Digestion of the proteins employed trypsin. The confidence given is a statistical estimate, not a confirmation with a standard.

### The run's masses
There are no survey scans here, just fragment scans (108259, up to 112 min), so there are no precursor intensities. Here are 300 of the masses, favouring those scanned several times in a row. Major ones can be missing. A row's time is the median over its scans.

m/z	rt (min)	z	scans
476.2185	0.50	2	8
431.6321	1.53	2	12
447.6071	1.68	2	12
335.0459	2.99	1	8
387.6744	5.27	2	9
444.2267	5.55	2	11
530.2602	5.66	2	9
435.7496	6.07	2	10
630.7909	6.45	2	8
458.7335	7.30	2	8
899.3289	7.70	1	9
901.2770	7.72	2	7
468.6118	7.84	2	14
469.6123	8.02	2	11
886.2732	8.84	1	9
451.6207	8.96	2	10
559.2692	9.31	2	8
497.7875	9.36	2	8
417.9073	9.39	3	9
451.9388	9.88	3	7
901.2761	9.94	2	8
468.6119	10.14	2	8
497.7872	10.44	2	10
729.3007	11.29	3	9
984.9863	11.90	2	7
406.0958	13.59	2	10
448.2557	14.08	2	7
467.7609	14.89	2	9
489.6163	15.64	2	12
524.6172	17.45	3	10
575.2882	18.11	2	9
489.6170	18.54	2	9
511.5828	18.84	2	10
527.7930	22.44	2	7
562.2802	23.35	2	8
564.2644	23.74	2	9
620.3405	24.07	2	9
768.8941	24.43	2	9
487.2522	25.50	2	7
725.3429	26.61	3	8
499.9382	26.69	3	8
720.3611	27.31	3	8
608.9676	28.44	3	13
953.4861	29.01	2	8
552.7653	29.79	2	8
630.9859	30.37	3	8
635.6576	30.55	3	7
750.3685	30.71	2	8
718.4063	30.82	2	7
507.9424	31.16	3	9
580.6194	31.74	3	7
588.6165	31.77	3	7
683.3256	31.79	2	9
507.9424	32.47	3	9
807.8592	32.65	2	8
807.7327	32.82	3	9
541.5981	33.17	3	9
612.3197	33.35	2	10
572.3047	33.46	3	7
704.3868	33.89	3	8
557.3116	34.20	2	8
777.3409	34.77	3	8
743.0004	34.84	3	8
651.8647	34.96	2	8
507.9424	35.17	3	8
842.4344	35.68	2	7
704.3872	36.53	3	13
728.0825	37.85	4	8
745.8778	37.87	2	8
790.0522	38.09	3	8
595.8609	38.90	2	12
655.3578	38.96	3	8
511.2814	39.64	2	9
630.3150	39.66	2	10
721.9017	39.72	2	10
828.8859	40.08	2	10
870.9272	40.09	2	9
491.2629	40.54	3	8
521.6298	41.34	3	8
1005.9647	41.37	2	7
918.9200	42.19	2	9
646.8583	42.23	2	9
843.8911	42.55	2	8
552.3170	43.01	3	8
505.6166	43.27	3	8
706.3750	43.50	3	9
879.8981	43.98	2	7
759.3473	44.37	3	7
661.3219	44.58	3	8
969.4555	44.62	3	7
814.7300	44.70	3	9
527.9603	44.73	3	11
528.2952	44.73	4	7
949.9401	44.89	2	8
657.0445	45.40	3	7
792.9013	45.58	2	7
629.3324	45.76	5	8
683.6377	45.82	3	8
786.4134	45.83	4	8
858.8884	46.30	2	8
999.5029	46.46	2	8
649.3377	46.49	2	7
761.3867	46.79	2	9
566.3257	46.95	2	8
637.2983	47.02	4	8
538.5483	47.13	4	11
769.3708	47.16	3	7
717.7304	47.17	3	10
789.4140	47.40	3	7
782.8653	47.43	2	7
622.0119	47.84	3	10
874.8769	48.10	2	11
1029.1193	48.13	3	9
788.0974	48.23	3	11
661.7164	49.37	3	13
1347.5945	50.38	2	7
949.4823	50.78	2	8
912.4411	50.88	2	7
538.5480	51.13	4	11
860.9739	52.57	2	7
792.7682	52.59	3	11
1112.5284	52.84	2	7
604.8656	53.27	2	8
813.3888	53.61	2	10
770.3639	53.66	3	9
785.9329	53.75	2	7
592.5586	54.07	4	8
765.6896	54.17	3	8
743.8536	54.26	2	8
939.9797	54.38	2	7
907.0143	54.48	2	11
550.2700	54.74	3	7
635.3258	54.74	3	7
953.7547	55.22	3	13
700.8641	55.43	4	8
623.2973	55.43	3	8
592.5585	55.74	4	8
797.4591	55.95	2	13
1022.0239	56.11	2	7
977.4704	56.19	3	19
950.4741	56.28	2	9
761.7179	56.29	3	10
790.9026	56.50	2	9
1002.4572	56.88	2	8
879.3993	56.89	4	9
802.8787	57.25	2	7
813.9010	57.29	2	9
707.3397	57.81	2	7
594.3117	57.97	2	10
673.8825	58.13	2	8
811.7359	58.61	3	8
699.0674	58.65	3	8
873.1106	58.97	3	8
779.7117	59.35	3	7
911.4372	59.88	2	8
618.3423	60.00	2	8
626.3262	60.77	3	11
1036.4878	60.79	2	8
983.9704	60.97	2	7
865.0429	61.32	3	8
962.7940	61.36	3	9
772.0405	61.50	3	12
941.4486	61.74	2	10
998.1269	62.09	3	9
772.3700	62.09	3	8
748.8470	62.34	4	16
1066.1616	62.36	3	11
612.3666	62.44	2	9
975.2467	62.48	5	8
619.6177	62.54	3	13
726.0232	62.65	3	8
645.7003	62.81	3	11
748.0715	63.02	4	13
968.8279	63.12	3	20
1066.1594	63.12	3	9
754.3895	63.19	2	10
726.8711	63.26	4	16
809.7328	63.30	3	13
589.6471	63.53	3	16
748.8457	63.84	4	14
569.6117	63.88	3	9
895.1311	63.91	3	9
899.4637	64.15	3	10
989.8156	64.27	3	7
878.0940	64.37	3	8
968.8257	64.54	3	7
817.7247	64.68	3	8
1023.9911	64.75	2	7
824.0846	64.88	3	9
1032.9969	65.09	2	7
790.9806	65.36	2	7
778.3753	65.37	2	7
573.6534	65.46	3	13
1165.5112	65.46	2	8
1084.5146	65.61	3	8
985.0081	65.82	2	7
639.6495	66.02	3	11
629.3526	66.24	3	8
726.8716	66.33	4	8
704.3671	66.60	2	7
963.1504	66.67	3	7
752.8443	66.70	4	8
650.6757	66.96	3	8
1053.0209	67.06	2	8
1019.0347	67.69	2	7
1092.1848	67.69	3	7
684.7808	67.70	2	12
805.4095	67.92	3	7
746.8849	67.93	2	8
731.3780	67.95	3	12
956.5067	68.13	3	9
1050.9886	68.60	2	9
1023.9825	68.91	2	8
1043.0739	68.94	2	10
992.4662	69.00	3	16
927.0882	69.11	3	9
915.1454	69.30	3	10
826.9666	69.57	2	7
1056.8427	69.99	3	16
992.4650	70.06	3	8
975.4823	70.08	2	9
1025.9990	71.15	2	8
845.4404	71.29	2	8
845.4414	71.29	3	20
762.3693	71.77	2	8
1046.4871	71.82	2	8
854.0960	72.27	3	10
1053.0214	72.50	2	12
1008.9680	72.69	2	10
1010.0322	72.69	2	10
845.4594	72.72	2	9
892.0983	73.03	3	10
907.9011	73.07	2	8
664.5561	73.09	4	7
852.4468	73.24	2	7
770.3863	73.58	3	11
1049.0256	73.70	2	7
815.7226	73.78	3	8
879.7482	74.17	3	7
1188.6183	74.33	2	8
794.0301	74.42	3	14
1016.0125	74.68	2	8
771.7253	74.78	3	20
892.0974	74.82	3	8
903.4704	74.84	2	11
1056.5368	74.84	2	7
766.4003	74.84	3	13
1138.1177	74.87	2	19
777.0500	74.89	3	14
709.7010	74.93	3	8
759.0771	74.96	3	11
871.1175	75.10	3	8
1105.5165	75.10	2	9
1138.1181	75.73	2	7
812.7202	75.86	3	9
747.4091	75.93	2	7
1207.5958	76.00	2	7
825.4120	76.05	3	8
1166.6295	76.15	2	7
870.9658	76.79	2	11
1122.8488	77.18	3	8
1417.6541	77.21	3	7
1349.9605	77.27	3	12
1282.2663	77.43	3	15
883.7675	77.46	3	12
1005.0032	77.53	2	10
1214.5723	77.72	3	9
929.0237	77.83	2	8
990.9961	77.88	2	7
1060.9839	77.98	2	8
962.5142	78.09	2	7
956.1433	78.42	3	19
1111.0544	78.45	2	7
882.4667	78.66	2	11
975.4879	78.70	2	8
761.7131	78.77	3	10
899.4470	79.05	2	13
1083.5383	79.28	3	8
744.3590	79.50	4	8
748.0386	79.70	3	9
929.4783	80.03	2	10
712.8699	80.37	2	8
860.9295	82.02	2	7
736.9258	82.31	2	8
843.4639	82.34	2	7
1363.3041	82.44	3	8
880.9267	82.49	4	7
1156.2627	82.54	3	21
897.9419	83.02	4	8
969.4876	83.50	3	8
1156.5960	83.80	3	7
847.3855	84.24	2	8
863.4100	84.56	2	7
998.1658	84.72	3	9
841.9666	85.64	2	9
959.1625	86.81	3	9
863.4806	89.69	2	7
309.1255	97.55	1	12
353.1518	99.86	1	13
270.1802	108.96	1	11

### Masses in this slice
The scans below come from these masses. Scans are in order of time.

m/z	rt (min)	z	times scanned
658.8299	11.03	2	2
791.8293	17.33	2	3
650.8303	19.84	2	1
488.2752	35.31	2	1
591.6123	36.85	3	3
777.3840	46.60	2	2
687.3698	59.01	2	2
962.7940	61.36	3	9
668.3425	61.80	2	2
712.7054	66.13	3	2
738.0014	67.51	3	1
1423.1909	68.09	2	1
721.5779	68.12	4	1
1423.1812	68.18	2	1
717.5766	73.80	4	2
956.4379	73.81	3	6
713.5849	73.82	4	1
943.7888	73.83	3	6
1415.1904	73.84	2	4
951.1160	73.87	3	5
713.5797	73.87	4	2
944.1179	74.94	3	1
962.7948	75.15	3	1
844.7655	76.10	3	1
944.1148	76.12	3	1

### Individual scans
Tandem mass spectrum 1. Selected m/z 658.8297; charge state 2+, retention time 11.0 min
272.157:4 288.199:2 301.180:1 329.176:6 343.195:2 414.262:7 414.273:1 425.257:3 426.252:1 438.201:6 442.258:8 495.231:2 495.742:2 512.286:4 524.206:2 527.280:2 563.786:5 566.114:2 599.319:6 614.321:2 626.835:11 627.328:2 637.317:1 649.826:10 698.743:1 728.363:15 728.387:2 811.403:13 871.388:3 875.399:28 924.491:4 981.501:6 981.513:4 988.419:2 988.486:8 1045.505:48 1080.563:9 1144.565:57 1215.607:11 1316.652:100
Peptide call: TAVGIM(+15.99)ESSHIR
ID confidence: very strong, 99%
Not ruled out: n/a
Fragment annotation:
1316.652 parent
1144.565 y10
1045.505 y9
875.399 y7
728.363 y6
1215.607 y11
649.826 parent-H2O^2
1080.563 y10-CH4SO
442.258 b5
988.486 y8
599.319 y5
329.176 b4
438.201 y7^2
981.501 y9-CH4SO
563.786 y10-H2O^2
512.286 y4
272.157 b3
425.257 y3
288.199 y2

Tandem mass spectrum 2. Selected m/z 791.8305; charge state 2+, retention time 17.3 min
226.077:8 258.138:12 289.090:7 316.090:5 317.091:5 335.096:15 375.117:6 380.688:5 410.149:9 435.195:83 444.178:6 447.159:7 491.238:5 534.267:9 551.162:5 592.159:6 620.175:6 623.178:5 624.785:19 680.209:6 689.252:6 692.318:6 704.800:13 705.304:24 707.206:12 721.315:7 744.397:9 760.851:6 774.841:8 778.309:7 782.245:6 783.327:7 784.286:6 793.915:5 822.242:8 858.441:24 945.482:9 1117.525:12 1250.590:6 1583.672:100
Peptide call: SSC(+57.02)MGDSGGPLVC(+57.02)QK
ID confidence: very strong, 99%
Not ruled out: n/a
Fragment annotation:
435.195 y3
858.441 y8
624.785 y12^2
335.096 b3
704.800 y13^2
258.138 y2-NH3
707.206 b7-H2O
1117.525 y11
945.482 y9
534.267 y4
744.397 y6
783.327 parent-NH3^2
782.245 b8
620.175 b6-H2O
317.091 b3-H2O

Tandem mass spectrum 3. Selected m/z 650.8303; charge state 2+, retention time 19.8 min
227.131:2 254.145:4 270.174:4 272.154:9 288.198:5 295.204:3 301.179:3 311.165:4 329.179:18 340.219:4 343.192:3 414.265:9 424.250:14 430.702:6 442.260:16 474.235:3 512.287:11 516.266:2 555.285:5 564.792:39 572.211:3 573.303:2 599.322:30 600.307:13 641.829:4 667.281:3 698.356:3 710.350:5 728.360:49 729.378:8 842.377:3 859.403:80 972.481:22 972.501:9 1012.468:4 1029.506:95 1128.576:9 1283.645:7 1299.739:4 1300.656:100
Compared with scan 1, this peptide measures about 16.00 Da lighter. Recurring here: scan 1's b3, b4, b5, y2, y4, y5 and y6. Shifted by that mass: that scan's y7 to 859.403, y8 to 972.501, y9 to 1029.506, y10 to 1128.576.
Peptide call: TAVGIMESSHIR
ID confidence: very strong, 99%
Not ruled out: n/a
Fragment annotation:
1300.656 parent
1029.506 y9
859.403 y7
728.360 y6
564.792 y10^2
599.322 y5
329.179 b4
442.260 b5
424.250 b5-H2O
600.307 y11^2
512.287 y4
414.265 a5
972.501 y8
1128.576 y10
272.154 b3
288.198 y2
555.285 b6-H2O
710.350 y6-H2O
1012.468 y9-NH3
641.829 parent-H2O^2
311.165 b4-H2O
254.145 b3-H2O
842.377 y7-NH3
573.303 b6

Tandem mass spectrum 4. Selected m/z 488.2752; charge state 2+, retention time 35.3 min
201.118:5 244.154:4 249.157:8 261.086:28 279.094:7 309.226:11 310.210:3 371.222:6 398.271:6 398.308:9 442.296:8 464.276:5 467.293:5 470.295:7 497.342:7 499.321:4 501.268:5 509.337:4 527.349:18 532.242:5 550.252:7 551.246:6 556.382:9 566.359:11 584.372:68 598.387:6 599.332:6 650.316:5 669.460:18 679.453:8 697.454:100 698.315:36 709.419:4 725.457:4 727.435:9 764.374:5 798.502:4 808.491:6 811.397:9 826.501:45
Peptide call: KVVVTGIEM
ID confidence: very strong, 99%
Not ruled out: n/a
Fragment annotation:
697.454 b7
584.372 b6
826.501 b8
261.086 y2-H2O
527.349 b5
669.460 a7
566.359 b6-H2O
309.226 b3-H2O
679.453 b7-H2O
550.252 y5
279.094 y2
808.491 b8-H2O
532.242 y5-H2O
798.502 a8
509.337 b5-H2O
310.210 b3-NH3

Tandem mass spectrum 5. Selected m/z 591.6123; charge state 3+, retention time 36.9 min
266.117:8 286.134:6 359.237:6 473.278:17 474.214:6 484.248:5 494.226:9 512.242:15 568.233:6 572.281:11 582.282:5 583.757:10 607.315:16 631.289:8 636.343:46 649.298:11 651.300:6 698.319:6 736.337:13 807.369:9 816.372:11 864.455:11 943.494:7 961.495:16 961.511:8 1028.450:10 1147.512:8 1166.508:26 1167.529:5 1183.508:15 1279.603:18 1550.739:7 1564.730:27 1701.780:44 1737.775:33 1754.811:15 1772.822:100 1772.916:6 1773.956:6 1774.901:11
Peptide call: AHGIDLPFDASHSYSR
ID confidence: very strong, 99%
Not ruled out: n/a
Fragment annotation:
1772.822 parent
1701.780 y15
1564.730 y14
1166.508 y10
1279.603 y11
607.315 b6
512.242 y4
736.337 y6
649.298 y5
583.757 y10^2
807.369 y7
494.226 b5
631.289 y5-H2O
266.117 b3

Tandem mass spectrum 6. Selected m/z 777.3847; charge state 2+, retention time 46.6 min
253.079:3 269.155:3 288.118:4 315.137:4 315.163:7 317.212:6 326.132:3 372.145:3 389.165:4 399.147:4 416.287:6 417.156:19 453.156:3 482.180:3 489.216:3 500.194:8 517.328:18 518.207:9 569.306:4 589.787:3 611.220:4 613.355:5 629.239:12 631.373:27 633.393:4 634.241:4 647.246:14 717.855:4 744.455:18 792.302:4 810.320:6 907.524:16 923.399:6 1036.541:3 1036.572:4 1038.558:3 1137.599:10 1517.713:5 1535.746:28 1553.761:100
Peptide call: TGEETEYLNTVIGK
ID confidence: very strong, 99%
Not ruled out: n/a
Fragment annotation:
1553.761 parent
631.373 y6
417.156 b4
744.455 y7
517.328 y5
907.524 y8
647.246 b6
629.239 b6-H2O
1137.599 y10
518.207 b5
500.194 b5-H2O
315.163 internal-NTV
810.320 b7
416.287 y4
317.212 y3
923.399 b8
613.355 y6-H2O
288.118 b3
389.165 a4
1036.572 y9
399.147 b4-H2O
569.306 y10^2
717.855 y13-H2O^2
792.302 b7-H2O

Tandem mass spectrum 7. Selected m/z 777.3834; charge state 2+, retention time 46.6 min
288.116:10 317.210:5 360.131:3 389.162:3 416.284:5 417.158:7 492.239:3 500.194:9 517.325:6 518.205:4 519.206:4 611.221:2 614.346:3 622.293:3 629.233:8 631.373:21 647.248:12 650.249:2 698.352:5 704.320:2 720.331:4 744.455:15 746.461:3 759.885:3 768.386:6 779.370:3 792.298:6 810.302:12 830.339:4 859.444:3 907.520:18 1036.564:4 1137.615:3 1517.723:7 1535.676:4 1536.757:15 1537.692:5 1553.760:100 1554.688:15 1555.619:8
The same precursor as scan 6 and at about the same time. Shared peaks include scan 6's b7, y4, y5, y6, y7, y8, y9 and y10.
Peptide call: TGEETEYLNTVIGK
ID confidence: very strong, 99%
Not ruled out: n/a
Fragment annotation:
1553.760 parent
631.373 y6
907.520 y8
744.455 y7
647.248 b6
810.302 b7
288.116 b3
500.194 b5-H2O
629.233 b6-H2O
417.158 b4
768.386 parent-H2O^2
792.298 b7-H2O
517.325 y5
698.352 y12^2
416.284 y4
1036.564 y9
518.205 b5
614.346 y6-NH3
1137.615 y10
492.239 internal-YLNT
389.162 a4

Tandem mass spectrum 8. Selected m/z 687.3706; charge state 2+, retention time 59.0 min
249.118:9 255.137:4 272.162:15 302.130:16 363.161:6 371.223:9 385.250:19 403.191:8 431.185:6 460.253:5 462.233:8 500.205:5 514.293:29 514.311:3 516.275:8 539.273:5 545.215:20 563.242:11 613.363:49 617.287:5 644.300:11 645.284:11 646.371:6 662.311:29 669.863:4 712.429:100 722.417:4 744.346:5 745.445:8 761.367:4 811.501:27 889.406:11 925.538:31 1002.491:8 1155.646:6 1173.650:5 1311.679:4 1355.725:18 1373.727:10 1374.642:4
Peptide call: AETFNVVVEIPR
ID confidence: very strong, 99%
Not ruled out: n/a
Fragment annotation:
712.429 y6
613.363 y5
925.538 y8
662.311 b6
514.293 y4
811.501 y7
385.250 y3
302.130 b3
645.284 b6-NH3
563.242 b5
644.300 b6-H2O
1373.727 parent
462.233 internal-TFNV
1155.646 y10-H2O
363.161 internal-TFN
431.185 b4-H2O
460.253 internal-FNVV
1173.650 y10
744.346 b7-NH3
761.367 b7

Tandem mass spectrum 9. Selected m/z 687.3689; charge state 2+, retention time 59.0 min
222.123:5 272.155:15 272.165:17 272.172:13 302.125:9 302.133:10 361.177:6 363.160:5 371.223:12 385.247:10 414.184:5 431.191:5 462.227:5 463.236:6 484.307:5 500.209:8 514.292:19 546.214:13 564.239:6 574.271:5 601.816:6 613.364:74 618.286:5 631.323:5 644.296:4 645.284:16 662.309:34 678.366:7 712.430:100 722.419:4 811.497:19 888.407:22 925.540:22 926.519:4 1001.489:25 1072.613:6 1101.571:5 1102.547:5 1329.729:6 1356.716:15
The same precursor as scan 8 and at about the same time. Shared peaks include scan 8's b3, b6, y4, y5, y6, y7 and y8.
Peptide call: AETFNVVVEIPR
ID confidence: very strong, 99%
Not ruled out: n/a
Fragment annotation:
712.430 y6
613.364 y5
662.309 b6
925.540 y8
514.292 y4
811.497 y7
645.284 b6-NH3
546.214 b5-NH3
272.172 y2
302.133 b3
678.366 parent-H2O^2
1072.613 y9
431.191 b4-H2O
644.296 b6-H2O

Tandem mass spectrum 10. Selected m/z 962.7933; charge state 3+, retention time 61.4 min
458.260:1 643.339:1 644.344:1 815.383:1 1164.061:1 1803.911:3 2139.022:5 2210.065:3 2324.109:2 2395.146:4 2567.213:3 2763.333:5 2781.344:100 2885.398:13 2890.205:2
Peptide call: LTTAANAGDYSTLPDIVLM(+57.02)QDNSYQK
ID confidence: very weak, 15%
Not ruled out: LTTAANAGDYSTLPDIVLMQD(+57.02)NSYQK (very weak, 10%); LTTAANAGDYSTLPD(+57.02)IVLMQDNSYQK (very weak, 10%)
Positional isomers that this scan does not fully resolve.
Fragment annotation for the first candidate:
1803.911 y15-H2O
643.339 b7
815.383 b9
458.260 b5

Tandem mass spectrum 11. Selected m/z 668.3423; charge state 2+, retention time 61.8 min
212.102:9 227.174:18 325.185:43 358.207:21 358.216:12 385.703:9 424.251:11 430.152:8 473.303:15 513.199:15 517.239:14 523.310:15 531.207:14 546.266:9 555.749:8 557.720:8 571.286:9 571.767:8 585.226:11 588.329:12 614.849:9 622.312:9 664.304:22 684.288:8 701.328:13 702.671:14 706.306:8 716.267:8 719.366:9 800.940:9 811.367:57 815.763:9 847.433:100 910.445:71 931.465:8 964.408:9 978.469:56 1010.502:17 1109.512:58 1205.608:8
Peptide call: IIMMGAMDNLVK
ID confidence: very strong, 99%
Not ruled out: n/a
Fragment annotation:
847.433 y8
1109.512 y10
978.469 y9
227.174 b2
473.303 y4
588.329 y5
358.216 b3
719.366 y6
546.266 y10-H2O^2

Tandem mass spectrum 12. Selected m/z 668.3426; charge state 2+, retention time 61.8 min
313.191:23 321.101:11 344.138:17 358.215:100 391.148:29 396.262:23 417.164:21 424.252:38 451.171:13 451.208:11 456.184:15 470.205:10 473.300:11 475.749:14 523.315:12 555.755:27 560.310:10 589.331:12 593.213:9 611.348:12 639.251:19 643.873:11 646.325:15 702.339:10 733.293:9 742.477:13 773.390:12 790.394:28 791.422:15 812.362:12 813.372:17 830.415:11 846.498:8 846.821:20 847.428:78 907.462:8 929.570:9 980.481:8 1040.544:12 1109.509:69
Same precursor as scan 11 and at about the same time. The peaks in common include scan 11's b3, y4, y8 and y10.
Peptide call: IIMMGAMDNLVK
ID confidence: strong, 90%
Not ruled out: n/a
Fragment annotation:
358.215 b3
847.428 y8
1109.509 y10
391.148 internal-MMGA
773.390 y7-NH3
473.300 y4
830.415 y8-NH3
702.339 y6-NH3

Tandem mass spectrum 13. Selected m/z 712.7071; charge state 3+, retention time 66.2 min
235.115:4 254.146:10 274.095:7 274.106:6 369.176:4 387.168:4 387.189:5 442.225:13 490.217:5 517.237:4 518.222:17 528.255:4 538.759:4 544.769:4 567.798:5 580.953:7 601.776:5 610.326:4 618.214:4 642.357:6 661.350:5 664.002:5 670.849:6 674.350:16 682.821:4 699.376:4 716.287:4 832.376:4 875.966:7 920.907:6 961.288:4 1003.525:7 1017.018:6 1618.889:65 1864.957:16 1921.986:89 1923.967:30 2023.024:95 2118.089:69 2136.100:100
Peptide call: LTGDMPLVLHGGTGIPADMIK
ID confidence: strong, 90%
Not ruled out: n/a
Fragment annotation:
2136.100 parent
2023.024 y20
1921.986 y19
1618.889 y16
518.222 b5
1864.957 y18
674.350 y6
254.146 b3-H2O
567.798 b11^2
387.189 b4
369.176 b4-H2O

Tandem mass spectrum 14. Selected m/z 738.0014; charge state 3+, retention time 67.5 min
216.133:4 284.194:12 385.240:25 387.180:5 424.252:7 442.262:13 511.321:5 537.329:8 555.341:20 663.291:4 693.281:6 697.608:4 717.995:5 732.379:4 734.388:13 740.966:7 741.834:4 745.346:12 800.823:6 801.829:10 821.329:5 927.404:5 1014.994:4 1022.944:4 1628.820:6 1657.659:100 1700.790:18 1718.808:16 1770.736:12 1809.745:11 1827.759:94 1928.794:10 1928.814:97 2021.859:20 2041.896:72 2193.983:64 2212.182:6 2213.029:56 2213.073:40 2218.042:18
Peptide call: GILTGLGTDGYTHDMMESWK
ID confidence: strong, 90%
Not ruled out: n/a
Fragment annotation:
1657.659 y14
1928.814 y17
1827.759 y16
2041.896 y18
385.240 b4
555.341 b6
442.262 b5
284.194 b3
1770.736 y15
1809.745 y16-H2O
537.329 b6-H2O
424.252 b5-H2O
800.823 y13^2
663.291 y5-NH3

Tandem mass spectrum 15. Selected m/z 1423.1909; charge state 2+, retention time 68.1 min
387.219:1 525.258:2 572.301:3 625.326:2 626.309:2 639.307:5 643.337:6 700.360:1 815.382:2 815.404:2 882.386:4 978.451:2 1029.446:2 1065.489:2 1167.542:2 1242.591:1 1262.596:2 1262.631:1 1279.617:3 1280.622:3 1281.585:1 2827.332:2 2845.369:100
Peptide call: LTTAANAGDYSTLPDIVLM(+15.99)QDNSYQK
ID confidence: strong, 90%
Not ruled out: n/a
Fragment annotation:
643.337 b7
639.307 y5
882.386 y7
572.301 b6
1279.617 b13
1280.622 b13 13C
815.382 b9
626.309 b7-NH3
978.451 b10
625.326 b7-H2O
1262.596 b13-NH3
525.258 y4
1029.446 y8
1065.489 b11
700.360 b8
387.219 b4

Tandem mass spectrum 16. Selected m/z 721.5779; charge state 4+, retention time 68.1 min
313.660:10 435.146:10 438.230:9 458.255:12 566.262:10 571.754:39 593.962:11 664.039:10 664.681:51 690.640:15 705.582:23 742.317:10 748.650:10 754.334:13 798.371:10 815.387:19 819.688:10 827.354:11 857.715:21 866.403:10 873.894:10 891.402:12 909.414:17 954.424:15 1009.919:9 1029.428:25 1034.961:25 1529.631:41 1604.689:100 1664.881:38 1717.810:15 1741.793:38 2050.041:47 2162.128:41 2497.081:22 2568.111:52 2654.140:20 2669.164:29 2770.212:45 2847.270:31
Peptide call: LTTAANAGDYSTLPDIVLM(+15.99)QDNSYQK + a potassium ion in place of a proton (+37.956 Da) (site open)
ID confidence: strong, 90%
Not ruled out: n/a
Fragment annotation:
1604.689 y13
2568.111 y23
2770.212 y25
1529.631 b15
571.754 y9^2
1741.793 b17
2669.164 y24
1029.428 y8
1034.961 y17^2
705.582 parent-CH4SO^4
2497.081 y22
815.387 b9
1717.810 y14
754.334 y6
458.255 b5
798.371 b9-NH3
438.230 y3

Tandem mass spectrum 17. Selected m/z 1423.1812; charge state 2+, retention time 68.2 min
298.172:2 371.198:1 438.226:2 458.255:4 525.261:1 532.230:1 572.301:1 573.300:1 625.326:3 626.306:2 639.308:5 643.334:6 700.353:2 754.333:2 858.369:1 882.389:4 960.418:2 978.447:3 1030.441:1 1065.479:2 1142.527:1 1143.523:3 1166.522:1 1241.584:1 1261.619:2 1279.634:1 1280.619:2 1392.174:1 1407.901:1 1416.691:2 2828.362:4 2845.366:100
The same precursor as scan 15 and at about the same time. Recurring here: that scan's b7, b8, b10, b11, b13, y4, y5 and y7.
Peptide call: LTTAANAGDYSTLPDIVLM(+15.99)QDNSYQK
ID confidence: very strong, 99%
Not ruled out: n/a
Fragment annotation:
643.334 b7
639.308 y5
458.255 b5
882.389 y7
625.326 b7-H2O
978.447 b10
626.306 b7-NH3
960.418 b10-H2O
1261.619 b13-H2O
754.333 y6
298.172 b3-H2O
1065.479 b11
700.353 b8
438.226 y3
1279.634 b13
525.261 y4
1142.527 y9
1241.584 y10
572.301 b6
1166.522 b12

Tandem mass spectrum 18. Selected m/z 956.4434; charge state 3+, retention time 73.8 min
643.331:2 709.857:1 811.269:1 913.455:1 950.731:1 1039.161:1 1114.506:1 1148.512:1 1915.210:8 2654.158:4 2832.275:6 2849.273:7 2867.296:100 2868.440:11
Peptide call: LTTAANAGDYSTLPDIVLMQDNSYQK with a potassium ion in place of a proton (+37.956 Da) (unlocalised)
ID confidence: weak, 40%
Not ruled out: n/a
Fragment annotation:
643.331 b7
1148.512 y20^2

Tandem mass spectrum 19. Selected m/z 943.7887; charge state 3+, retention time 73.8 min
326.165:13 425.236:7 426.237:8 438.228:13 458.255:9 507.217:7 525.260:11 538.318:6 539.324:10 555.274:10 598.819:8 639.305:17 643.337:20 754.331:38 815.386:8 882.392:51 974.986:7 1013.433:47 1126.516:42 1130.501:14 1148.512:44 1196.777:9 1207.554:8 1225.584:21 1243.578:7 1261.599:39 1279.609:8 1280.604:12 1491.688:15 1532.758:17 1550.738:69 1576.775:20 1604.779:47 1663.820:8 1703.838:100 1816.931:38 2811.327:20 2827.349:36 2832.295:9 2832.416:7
Compared with scan 17, the neutral mass is about 16.00 Da lighter. Recurring here: scan 17's b5, b7, b13, y3, y4, y5, y6 and y7. Moved by the same mass: that scan's y9 to 1126.516, y10 to 1225.584.
Peptide call: LTTAANAGDYSTLPDIVLMQDNSYQK
ID confidence: very strong, 99%
Not ruled out: n/a
Fragment annotation:
1703.838 b17
1550.738 y13
882.392 y7
1604.779 b16
1013.433 y8
1148.512 b12-H2O
1126.516 y9
1261.599 b13-H2O
1816.931 b18
754.331 y6
1225.584 y10
643.337 b7
1576.775 a16
1532.758 y13-H2O
639.305 y5
1491.688 b15
438.228 y3
525.260 y4
555.274 b6-NH3
458.255 b5
1207.554 y10-H2O
1663.820 y14
1279.609 b13
815.386 b9
425.236 internal-PDIV
507.217 y8^2
538.318 internal-PDIVL

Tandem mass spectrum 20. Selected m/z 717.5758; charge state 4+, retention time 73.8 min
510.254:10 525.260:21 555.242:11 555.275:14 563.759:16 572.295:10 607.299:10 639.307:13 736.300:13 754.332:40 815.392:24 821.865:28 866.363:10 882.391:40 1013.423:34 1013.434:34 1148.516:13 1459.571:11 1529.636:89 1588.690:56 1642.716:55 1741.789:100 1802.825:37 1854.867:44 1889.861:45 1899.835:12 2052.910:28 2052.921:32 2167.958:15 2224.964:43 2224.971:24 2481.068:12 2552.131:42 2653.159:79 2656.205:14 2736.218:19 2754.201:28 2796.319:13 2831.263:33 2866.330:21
Compared with scan 19, the neutral mass is about 37.93 Da heavier. The peaks in common include scan 19's b9, y4, y5, y6, y7 and y8. Moved by the same mass: that scan's b15 to 1529.636, b16 to 1642.716, b17 to 1741.789, b18 to 1854.867, y13 to 1588.690.
Peptide call: LTTAANAGDYSTLPDIVLMQDNSYQK + a calcium ion in place of two protons (+37.947 Da) (site open)
ID confidence: strong, 90%
Not ruled out: n/a
Fragment annotation:
1741.789 b17
1529.636 b15
2653.159 y24
1588.690 y13
1642.716 b16
1889.861 y16
1854.867 b18
2552.131 y23
882.391 y7
754.332 y6
1802.825 y15
1013.434 y8
2052.921 y17
2754.201 y25
2224.971 y19
815.392 b9
525.260 y4
2736.218 y25-H2O
563.759 y9^2
2167.958 y18
555.275 b6-NH3
639.307 y5
1148.516 y20^2
2481.068 y22
555.242 y9-NH3^2
572.295 b6

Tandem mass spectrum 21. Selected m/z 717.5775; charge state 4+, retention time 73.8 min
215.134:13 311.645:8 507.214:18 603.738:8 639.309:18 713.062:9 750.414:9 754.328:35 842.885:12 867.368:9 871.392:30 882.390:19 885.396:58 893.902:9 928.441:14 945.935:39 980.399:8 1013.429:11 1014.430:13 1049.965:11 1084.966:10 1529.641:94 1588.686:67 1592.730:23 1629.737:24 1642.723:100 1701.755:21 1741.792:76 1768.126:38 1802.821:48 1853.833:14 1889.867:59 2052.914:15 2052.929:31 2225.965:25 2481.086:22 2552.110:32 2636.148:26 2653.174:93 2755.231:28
The same precursor as scan 20 and at about the same time. Shared peaks include scan 20's y8, y13, y15, y16, y17, y22, y23 and y24.
Peptide call: LTTAANAGDYSTLPDIVLMQDNSYQK with a calcium ion in place of two protons (+37.947 Da); the site is not settled
ID confidence: strong, 90%
Not ruled out: n/a
Fragment annotation:
1642.723 b16
1529.641 b15
2653.174 y24
1741.792 b17
1588.686 y13
1889.867 y16
1802.821 y15
754.328 y6
2552.110 y23
2052.929 y17
2636.148 y24-NH3
2481.086 y22
1701.755 y14
882.390 y7
639.309 y5
507.214 y8^2
1014.430 y8 13C
842.885 y14-NH3^2
1013.429 y8
311.645 y5-NH3^2

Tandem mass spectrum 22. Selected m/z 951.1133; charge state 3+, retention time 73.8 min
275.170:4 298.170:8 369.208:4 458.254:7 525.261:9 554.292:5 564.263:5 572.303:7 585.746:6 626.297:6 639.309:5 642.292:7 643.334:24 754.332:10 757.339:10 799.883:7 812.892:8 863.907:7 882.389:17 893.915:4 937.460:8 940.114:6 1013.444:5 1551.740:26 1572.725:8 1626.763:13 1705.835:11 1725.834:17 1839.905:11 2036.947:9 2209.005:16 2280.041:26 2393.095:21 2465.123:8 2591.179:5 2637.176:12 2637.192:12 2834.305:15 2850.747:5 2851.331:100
Compared with scan 19, the neutral mass is about 21.97 Da heavier. Recurring here: scan 19's b5, b7, y4, y5, y6, y7 and y8. Shifted by that mass: scan 19's b16 to 1626.763, b17 to 1725.834, y13 to 1572.725.
Peptide call: LTTAANAGDYSTLPDIVLMQDNSYQK, carrying a sodium ion in place of a proton (+21.982 Da) at an undetermined site
ID confidence: strong, 90%
Not ruled out: n/a
Fragment annotation:
2851.331 parent
2280.041 y20
643.334 b7
1725.834 b17
882.389 y7
2209.005 y19
1626.763 b16
2637.192 y24
754.332 y6
525.261 y4
2036.947 y17
298.170 b3-H2O
1572.725 y13
2465.123 y22
937.460 y16^2
572.303 b6
458.254 b5
1013.444 y8
554.292 b6-H2O
639.309 y5
369.208 b4-H2O
275.170 y2

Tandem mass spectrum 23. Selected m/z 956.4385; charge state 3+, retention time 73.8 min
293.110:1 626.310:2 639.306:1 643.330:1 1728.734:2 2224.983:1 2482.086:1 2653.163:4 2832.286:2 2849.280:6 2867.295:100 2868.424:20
Peptide call: LTTAANAGDYSTLPDIVLMQDNSYQK and a potassium ion in place of a proton (+37.956 Da), position not fixed by the fragments
ID confidence: weak, 40%
Not ruled out: n/a
Fragment annotation:
2653.163 y24
626.310 b7-NH3
643.330 b7
2224.983 y19
639.306 y5

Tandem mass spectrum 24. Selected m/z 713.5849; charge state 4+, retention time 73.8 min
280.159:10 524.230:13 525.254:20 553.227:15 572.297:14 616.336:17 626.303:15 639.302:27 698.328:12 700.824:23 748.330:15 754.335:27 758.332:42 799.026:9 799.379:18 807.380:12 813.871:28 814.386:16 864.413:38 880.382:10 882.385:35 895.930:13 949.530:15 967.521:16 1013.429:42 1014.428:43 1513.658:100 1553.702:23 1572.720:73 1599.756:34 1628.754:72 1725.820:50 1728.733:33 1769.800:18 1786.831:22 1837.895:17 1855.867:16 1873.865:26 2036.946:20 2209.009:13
Peptide call: LTTAANAGDYSTLPDIVLMQDNSYQK with a sodium ion in place of a proton (+21.982 Da) (unlocalised)
ID confidence: weak, 40%
Not ruled out: n/a
Fragment annotation:
1513.658 b15
1572.720 y13
1725.820 b17
1014.428 y8 13C
1013.429 y8
882.385 y7
754.335 y6
639.302 y5
1873.865 y16
1786.831 y15
2036.946 y17
525.254 y4
1769.800 y15-NH3
1855.867 y16-H2O
626.303 b7-NH3
572.297 b6
2209.009 y19

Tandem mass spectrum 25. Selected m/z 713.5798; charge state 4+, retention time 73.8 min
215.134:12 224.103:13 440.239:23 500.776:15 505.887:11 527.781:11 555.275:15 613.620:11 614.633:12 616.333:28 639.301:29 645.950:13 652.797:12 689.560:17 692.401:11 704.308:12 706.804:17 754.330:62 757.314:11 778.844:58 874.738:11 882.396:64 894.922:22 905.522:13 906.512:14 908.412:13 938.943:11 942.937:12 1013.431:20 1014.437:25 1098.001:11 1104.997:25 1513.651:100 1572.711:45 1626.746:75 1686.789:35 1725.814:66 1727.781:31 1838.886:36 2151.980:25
Peptide call: LTTAANAGDYSTLPDIVLMQDNSYQK plus a sodium ion in place of a proton (+21.982 Da), site not determined
ID confidence: weak, 40%
Not ruled out: n/a
Fragment annotation:
1513.651 b15
1626.746 b16
1725.814 b17
882.396 y7
754.330 y6
1572.711 y13
1838.886 b18
639.301 y5
1104.997 y19^2
2151.980 y18
1014.437 y8 13C
440.239 b5-H2O
1013.431 y8
555.275 b6-NH3
215.134 b2

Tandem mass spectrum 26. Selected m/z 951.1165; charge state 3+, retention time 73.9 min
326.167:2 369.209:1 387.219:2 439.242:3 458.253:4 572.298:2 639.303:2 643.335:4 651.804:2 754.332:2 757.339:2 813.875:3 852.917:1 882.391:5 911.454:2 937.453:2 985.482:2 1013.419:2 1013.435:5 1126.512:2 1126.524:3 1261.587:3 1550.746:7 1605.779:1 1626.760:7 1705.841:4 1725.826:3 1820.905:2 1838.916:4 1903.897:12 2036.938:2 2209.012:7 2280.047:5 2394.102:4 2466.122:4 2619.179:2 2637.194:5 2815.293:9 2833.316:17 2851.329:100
The same precursor as scan 22 and at about the same time. The peaks in common include that scan's y6, y7, y8, y16^2, y17, y19, y20 and y24.
Peptide call: LTTAANAGDYSTLPDIVLMQDNSYQK plus a sodium ion in place of a proton (+21.982 Da), site not determined
ID confidence: strong, 90%
Not ruled out: n/a
Fragment annotation:
2851.329 parent
2209.012 y19
1626.760 b16
1013.435 y8
2637.194 y24
882.391 y7
2280.047 y20
2394.102 y21
643.335 b7
1838.916 b18
458.253 b5
1126.524 y9
1261.587 b13-H2O
1725.826 b17
754.332 y6
639.303 y5
572.298 b6
1820.905 b18-H2O
2619.179 y24-H2O
2036.938 y17
387.219 b4
937.453 y16^2
369.209 b4-H2O

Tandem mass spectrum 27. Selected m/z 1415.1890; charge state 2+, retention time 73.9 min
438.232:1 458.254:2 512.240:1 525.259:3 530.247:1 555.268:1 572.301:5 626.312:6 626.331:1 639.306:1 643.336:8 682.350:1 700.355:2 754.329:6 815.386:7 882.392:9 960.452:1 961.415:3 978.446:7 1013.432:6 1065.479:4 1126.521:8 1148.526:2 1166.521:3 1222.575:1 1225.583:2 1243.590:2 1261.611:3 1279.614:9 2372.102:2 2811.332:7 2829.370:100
Same neutral mass as scan 19, in a different charge state and at about the same time. Shared peaks include that scan's y3, y4, y5, y6, y7, y8, y9 and y10.
Peptide call: LTTAANAGDYSTLPDIVLMQDNSYQK
ID confidence: strong, 90%
Not ruled out: n/a
Fragment annotation:
1279.614 b13
882.392 y7
1126.521 y9
643.336 b7
815.386 b9
978.446 b10
1013.432 y8
626.312 b7-NH3
754.329 y6
572.301 b6
1065.479 b11
1261.611 b13-H2O
1166.521 b12
961.415 b10-NH3
525.259 y4
458.254 b5
2372.102 y21
1225.583 y10
700.355 b8
1148.526 b12-H2O
639.306 y5
438.232 y3
682.350 b8-H2O
555.268 b6-NH3
960.452 b10-H2O

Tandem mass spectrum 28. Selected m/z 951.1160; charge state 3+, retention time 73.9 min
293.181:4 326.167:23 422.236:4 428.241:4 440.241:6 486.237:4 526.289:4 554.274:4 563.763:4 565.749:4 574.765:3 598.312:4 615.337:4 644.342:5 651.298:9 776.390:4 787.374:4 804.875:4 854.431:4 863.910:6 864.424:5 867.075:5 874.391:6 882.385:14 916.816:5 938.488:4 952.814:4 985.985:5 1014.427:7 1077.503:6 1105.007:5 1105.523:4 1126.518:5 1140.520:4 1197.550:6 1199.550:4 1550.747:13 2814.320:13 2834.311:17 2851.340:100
Peptide call: LTTAANAGDYSTLPDIVLMQDNSYQK plus a sodium ion in place of a proton (+21.982 Da), site not determined
ID confidence: weak, 40%
Not ruled out: n/a
Fragment annotation:
2851.340 parent
882.385 y7
1550.747 y13
1197.550 y21^2
1105.007 y19^2
1126.518 y9
1140.520 y20^2
563.763 y9^2

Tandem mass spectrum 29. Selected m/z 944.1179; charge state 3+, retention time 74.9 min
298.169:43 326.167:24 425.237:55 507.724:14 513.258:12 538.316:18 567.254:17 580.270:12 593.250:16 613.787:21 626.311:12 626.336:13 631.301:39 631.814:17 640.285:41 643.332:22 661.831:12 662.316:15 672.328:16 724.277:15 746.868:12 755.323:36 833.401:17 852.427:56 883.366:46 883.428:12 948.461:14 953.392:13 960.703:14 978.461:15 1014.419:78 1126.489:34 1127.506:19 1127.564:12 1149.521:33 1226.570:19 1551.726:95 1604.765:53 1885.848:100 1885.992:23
Relative to scan 27, the neutral mass is about 0.97 Da heavier. Shared peaks include scan 27's b7 and b10. Moved by the same mass: scan 27's y5 to 640.285, y7 to 883.366, y8 to 1014.419, y9 to 1127.506, y10 to 1226.570.
Peptide call: LTTAANAGDYSTLPDIVLMQDNSYQ(+0.98)K
ID confidence: weak, 55%
Not ruled out: LTTAANAGDYSTLPDIVLMQDN(+0.98)SYQK (very weak, 35%)
Positional isomers that this scan does not fully resolve.
Fragment annotation for the first candidate:
1551.726 y13
1014.419 y8
425.237 internal-PDIV
1604.765 b16
883.366 y7
298.169 b3-H2O
640.285 y5
755.323 y6
1149.521 b12-NH3
326.167 internal-LPD
643.332 b7
613.787 y10^2
1226.570 y10
1127.506 y9
538.316 internal-PDIVL
978.461 b10
626.311 b7-NH3
883.428 y15^2
661.831 y11-NH3^2

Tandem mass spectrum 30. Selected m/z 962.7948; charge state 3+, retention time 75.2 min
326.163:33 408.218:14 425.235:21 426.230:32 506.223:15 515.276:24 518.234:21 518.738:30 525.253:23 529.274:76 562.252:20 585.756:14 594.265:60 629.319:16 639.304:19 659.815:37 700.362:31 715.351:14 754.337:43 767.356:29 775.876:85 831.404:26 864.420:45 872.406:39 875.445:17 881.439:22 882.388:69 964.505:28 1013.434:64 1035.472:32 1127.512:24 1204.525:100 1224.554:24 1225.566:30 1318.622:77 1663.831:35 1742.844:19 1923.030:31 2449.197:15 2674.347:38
Compared with scan 27, this peptide measures about 57.00 Da heavier. The peaks in common include scan 27's y5, y6, y7, y8 and y10.
Peptide call: (+57.02)-LTTAANAGDYSTLPDIVLMQDNSYQK
ID confidence: moderate, 65%
Not ruled out: n/a
Fragment annotation:
775.876 y13^2
1318.622 b13-H2O
882.388 y7
1013.434 y8
754.337 y6
872.406 b9
1663.831 y14
426.230 b4-H2O
1035.472 b10
700.362 b7
1225.566 y10
767.356 y13-NH3^2
515.276 b5
425.235 internal-PDIV
1742.844 b17-H2O
639.304 y5
629.319 b6

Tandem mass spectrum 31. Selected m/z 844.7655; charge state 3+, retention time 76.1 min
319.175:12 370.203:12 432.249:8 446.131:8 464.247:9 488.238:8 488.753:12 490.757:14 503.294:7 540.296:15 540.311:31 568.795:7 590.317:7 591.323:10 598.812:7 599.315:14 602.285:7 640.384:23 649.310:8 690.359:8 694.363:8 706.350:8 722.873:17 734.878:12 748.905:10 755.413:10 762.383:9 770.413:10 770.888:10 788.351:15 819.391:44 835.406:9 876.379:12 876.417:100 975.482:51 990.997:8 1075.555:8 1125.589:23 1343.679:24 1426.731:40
Peptide call: AVAQGLVDATAAGAFTIVGGGDSASAVR
ID confidence: strong, 90%
Not ruled out: n/a
Fragment annotation:
876.417 y10
975.482 y11
819.391 y9
1426.731 b16-H2O
540.311 b6
1343.679 b15
1125.589 b13
370.203 b4
762.383 y8
488.238 y11^2
432.249 y4
590.317 y6
503.294 y5

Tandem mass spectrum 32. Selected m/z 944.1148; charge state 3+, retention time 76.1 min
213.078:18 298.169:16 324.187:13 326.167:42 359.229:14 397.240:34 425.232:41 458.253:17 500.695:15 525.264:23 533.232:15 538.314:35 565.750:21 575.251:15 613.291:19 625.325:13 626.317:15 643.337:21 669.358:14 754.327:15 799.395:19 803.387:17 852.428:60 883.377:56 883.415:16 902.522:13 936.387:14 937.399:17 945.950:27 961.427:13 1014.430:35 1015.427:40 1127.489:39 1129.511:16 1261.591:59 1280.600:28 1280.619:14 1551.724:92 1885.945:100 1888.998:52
Compared with scan 27, the neutral mass is about 0.96 Da heavier. The peaks in common include scan 27's b5, b7, y4 and y6. Moved by the same mass: that scan's y9 to 1127.489.
Peptide call: LTTAANAGDYSTLPDIVLMQ(+0.98)DNSYQK
ID confidence: strong, 85%
Not ruled out: n/a
Fragment annotation:
1551.724 y13
1261.591 b13-H2O
883.377 y7
326.167 internal-LPD
1015.427 y8 13C
1127.489 y9
1014.430 y8
525.264 y4
643.337 b7
458.253 b5
298.169 b3-H2O
883.415 y15^2
626.317 b7-NH3
754.327 y6
669.358 internal-PDIVLM
961.427 b10-NH3
625.325 b7-H2O

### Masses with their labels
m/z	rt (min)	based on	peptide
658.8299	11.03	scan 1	TAVGIM(+15.99)ESSHIR
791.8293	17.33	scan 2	SSC(+57.02)MGDSGGPLVC(+57.02)QK
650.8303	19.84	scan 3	TAVGIMESSHIR
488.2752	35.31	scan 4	KVVVTGIEM
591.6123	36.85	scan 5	AHGIDLPFDASHSYSR
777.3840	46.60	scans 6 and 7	TGEETEYLNTVIGK
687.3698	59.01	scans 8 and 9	AETFNVVVEIPR
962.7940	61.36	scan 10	LTTAANAGDYSTLPDIVLM(+57.02)QDNSYQK (only a guess)
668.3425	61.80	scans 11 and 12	IIMMGAMDNLVK
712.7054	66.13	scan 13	LTGDMPLVLHGGTGIPADMIK
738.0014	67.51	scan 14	GILTGLGTDGYTHDMMESWK
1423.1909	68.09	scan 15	LTTAANAGDYSTLPDIVLM(+15.99)QDNSYQK
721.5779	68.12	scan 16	LTTAANAGDYSTLPDIVLM(+15.99)QDNSYQK, carrying a potassium ion in place of a proton (+37.956 Da) at an undetermined site
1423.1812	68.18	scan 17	LTTAANAGDYSTLPDIVLM(+15.99)QDNSYQK
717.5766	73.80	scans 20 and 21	LTTAANAGDYSTLPDIVLMQDNSYQK with a calcium ion in place of two protons (+37.947 Da) (unlocalised)
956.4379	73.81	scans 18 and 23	LTTAANAGDYSTLPDIVLMQDNSYQK with a potassium ion in place of a proton (+37.956 Da) (unlocalised) (only a guess)
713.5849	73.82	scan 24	LTTAANAGDYSTLPDIVLMQDNSYQK with a sodium ion in place of a proton (+21.982 Da); the site is not settled (only a guess)
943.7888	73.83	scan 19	LTTAANAGDYSTLPDIVLMQDNSYQK
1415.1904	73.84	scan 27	LTTAANAGDYSTLPDIVLMQDNSYQK
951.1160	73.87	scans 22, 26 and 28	LTTAANAGDYSTLPDIVLMQDNSYQK with a sodium ion in place of a proton (+21.982 Da) (unlocalised)
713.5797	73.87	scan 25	LTTAANAGDYSTLPDIVLMQDNSYQK, carrying a sodium ion in place of a proton (+21.982 Da) at an undetermined site (only a guess)
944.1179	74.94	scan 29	LTTAANAGDYSTLPDIVLMQDNSYQ(+0.98)K (site uncertain)
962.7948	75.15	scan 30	(+57.02)-LTTAANAGDYSTLPDIVLMQDNSYQK (uncertain)
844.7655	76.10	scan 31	AVAQGLVDATAAGAFTIVGGGDSASAVR
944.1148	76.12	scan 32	LTTAANAGDYSTLPDIVLMQ(+0.98)DNSYQK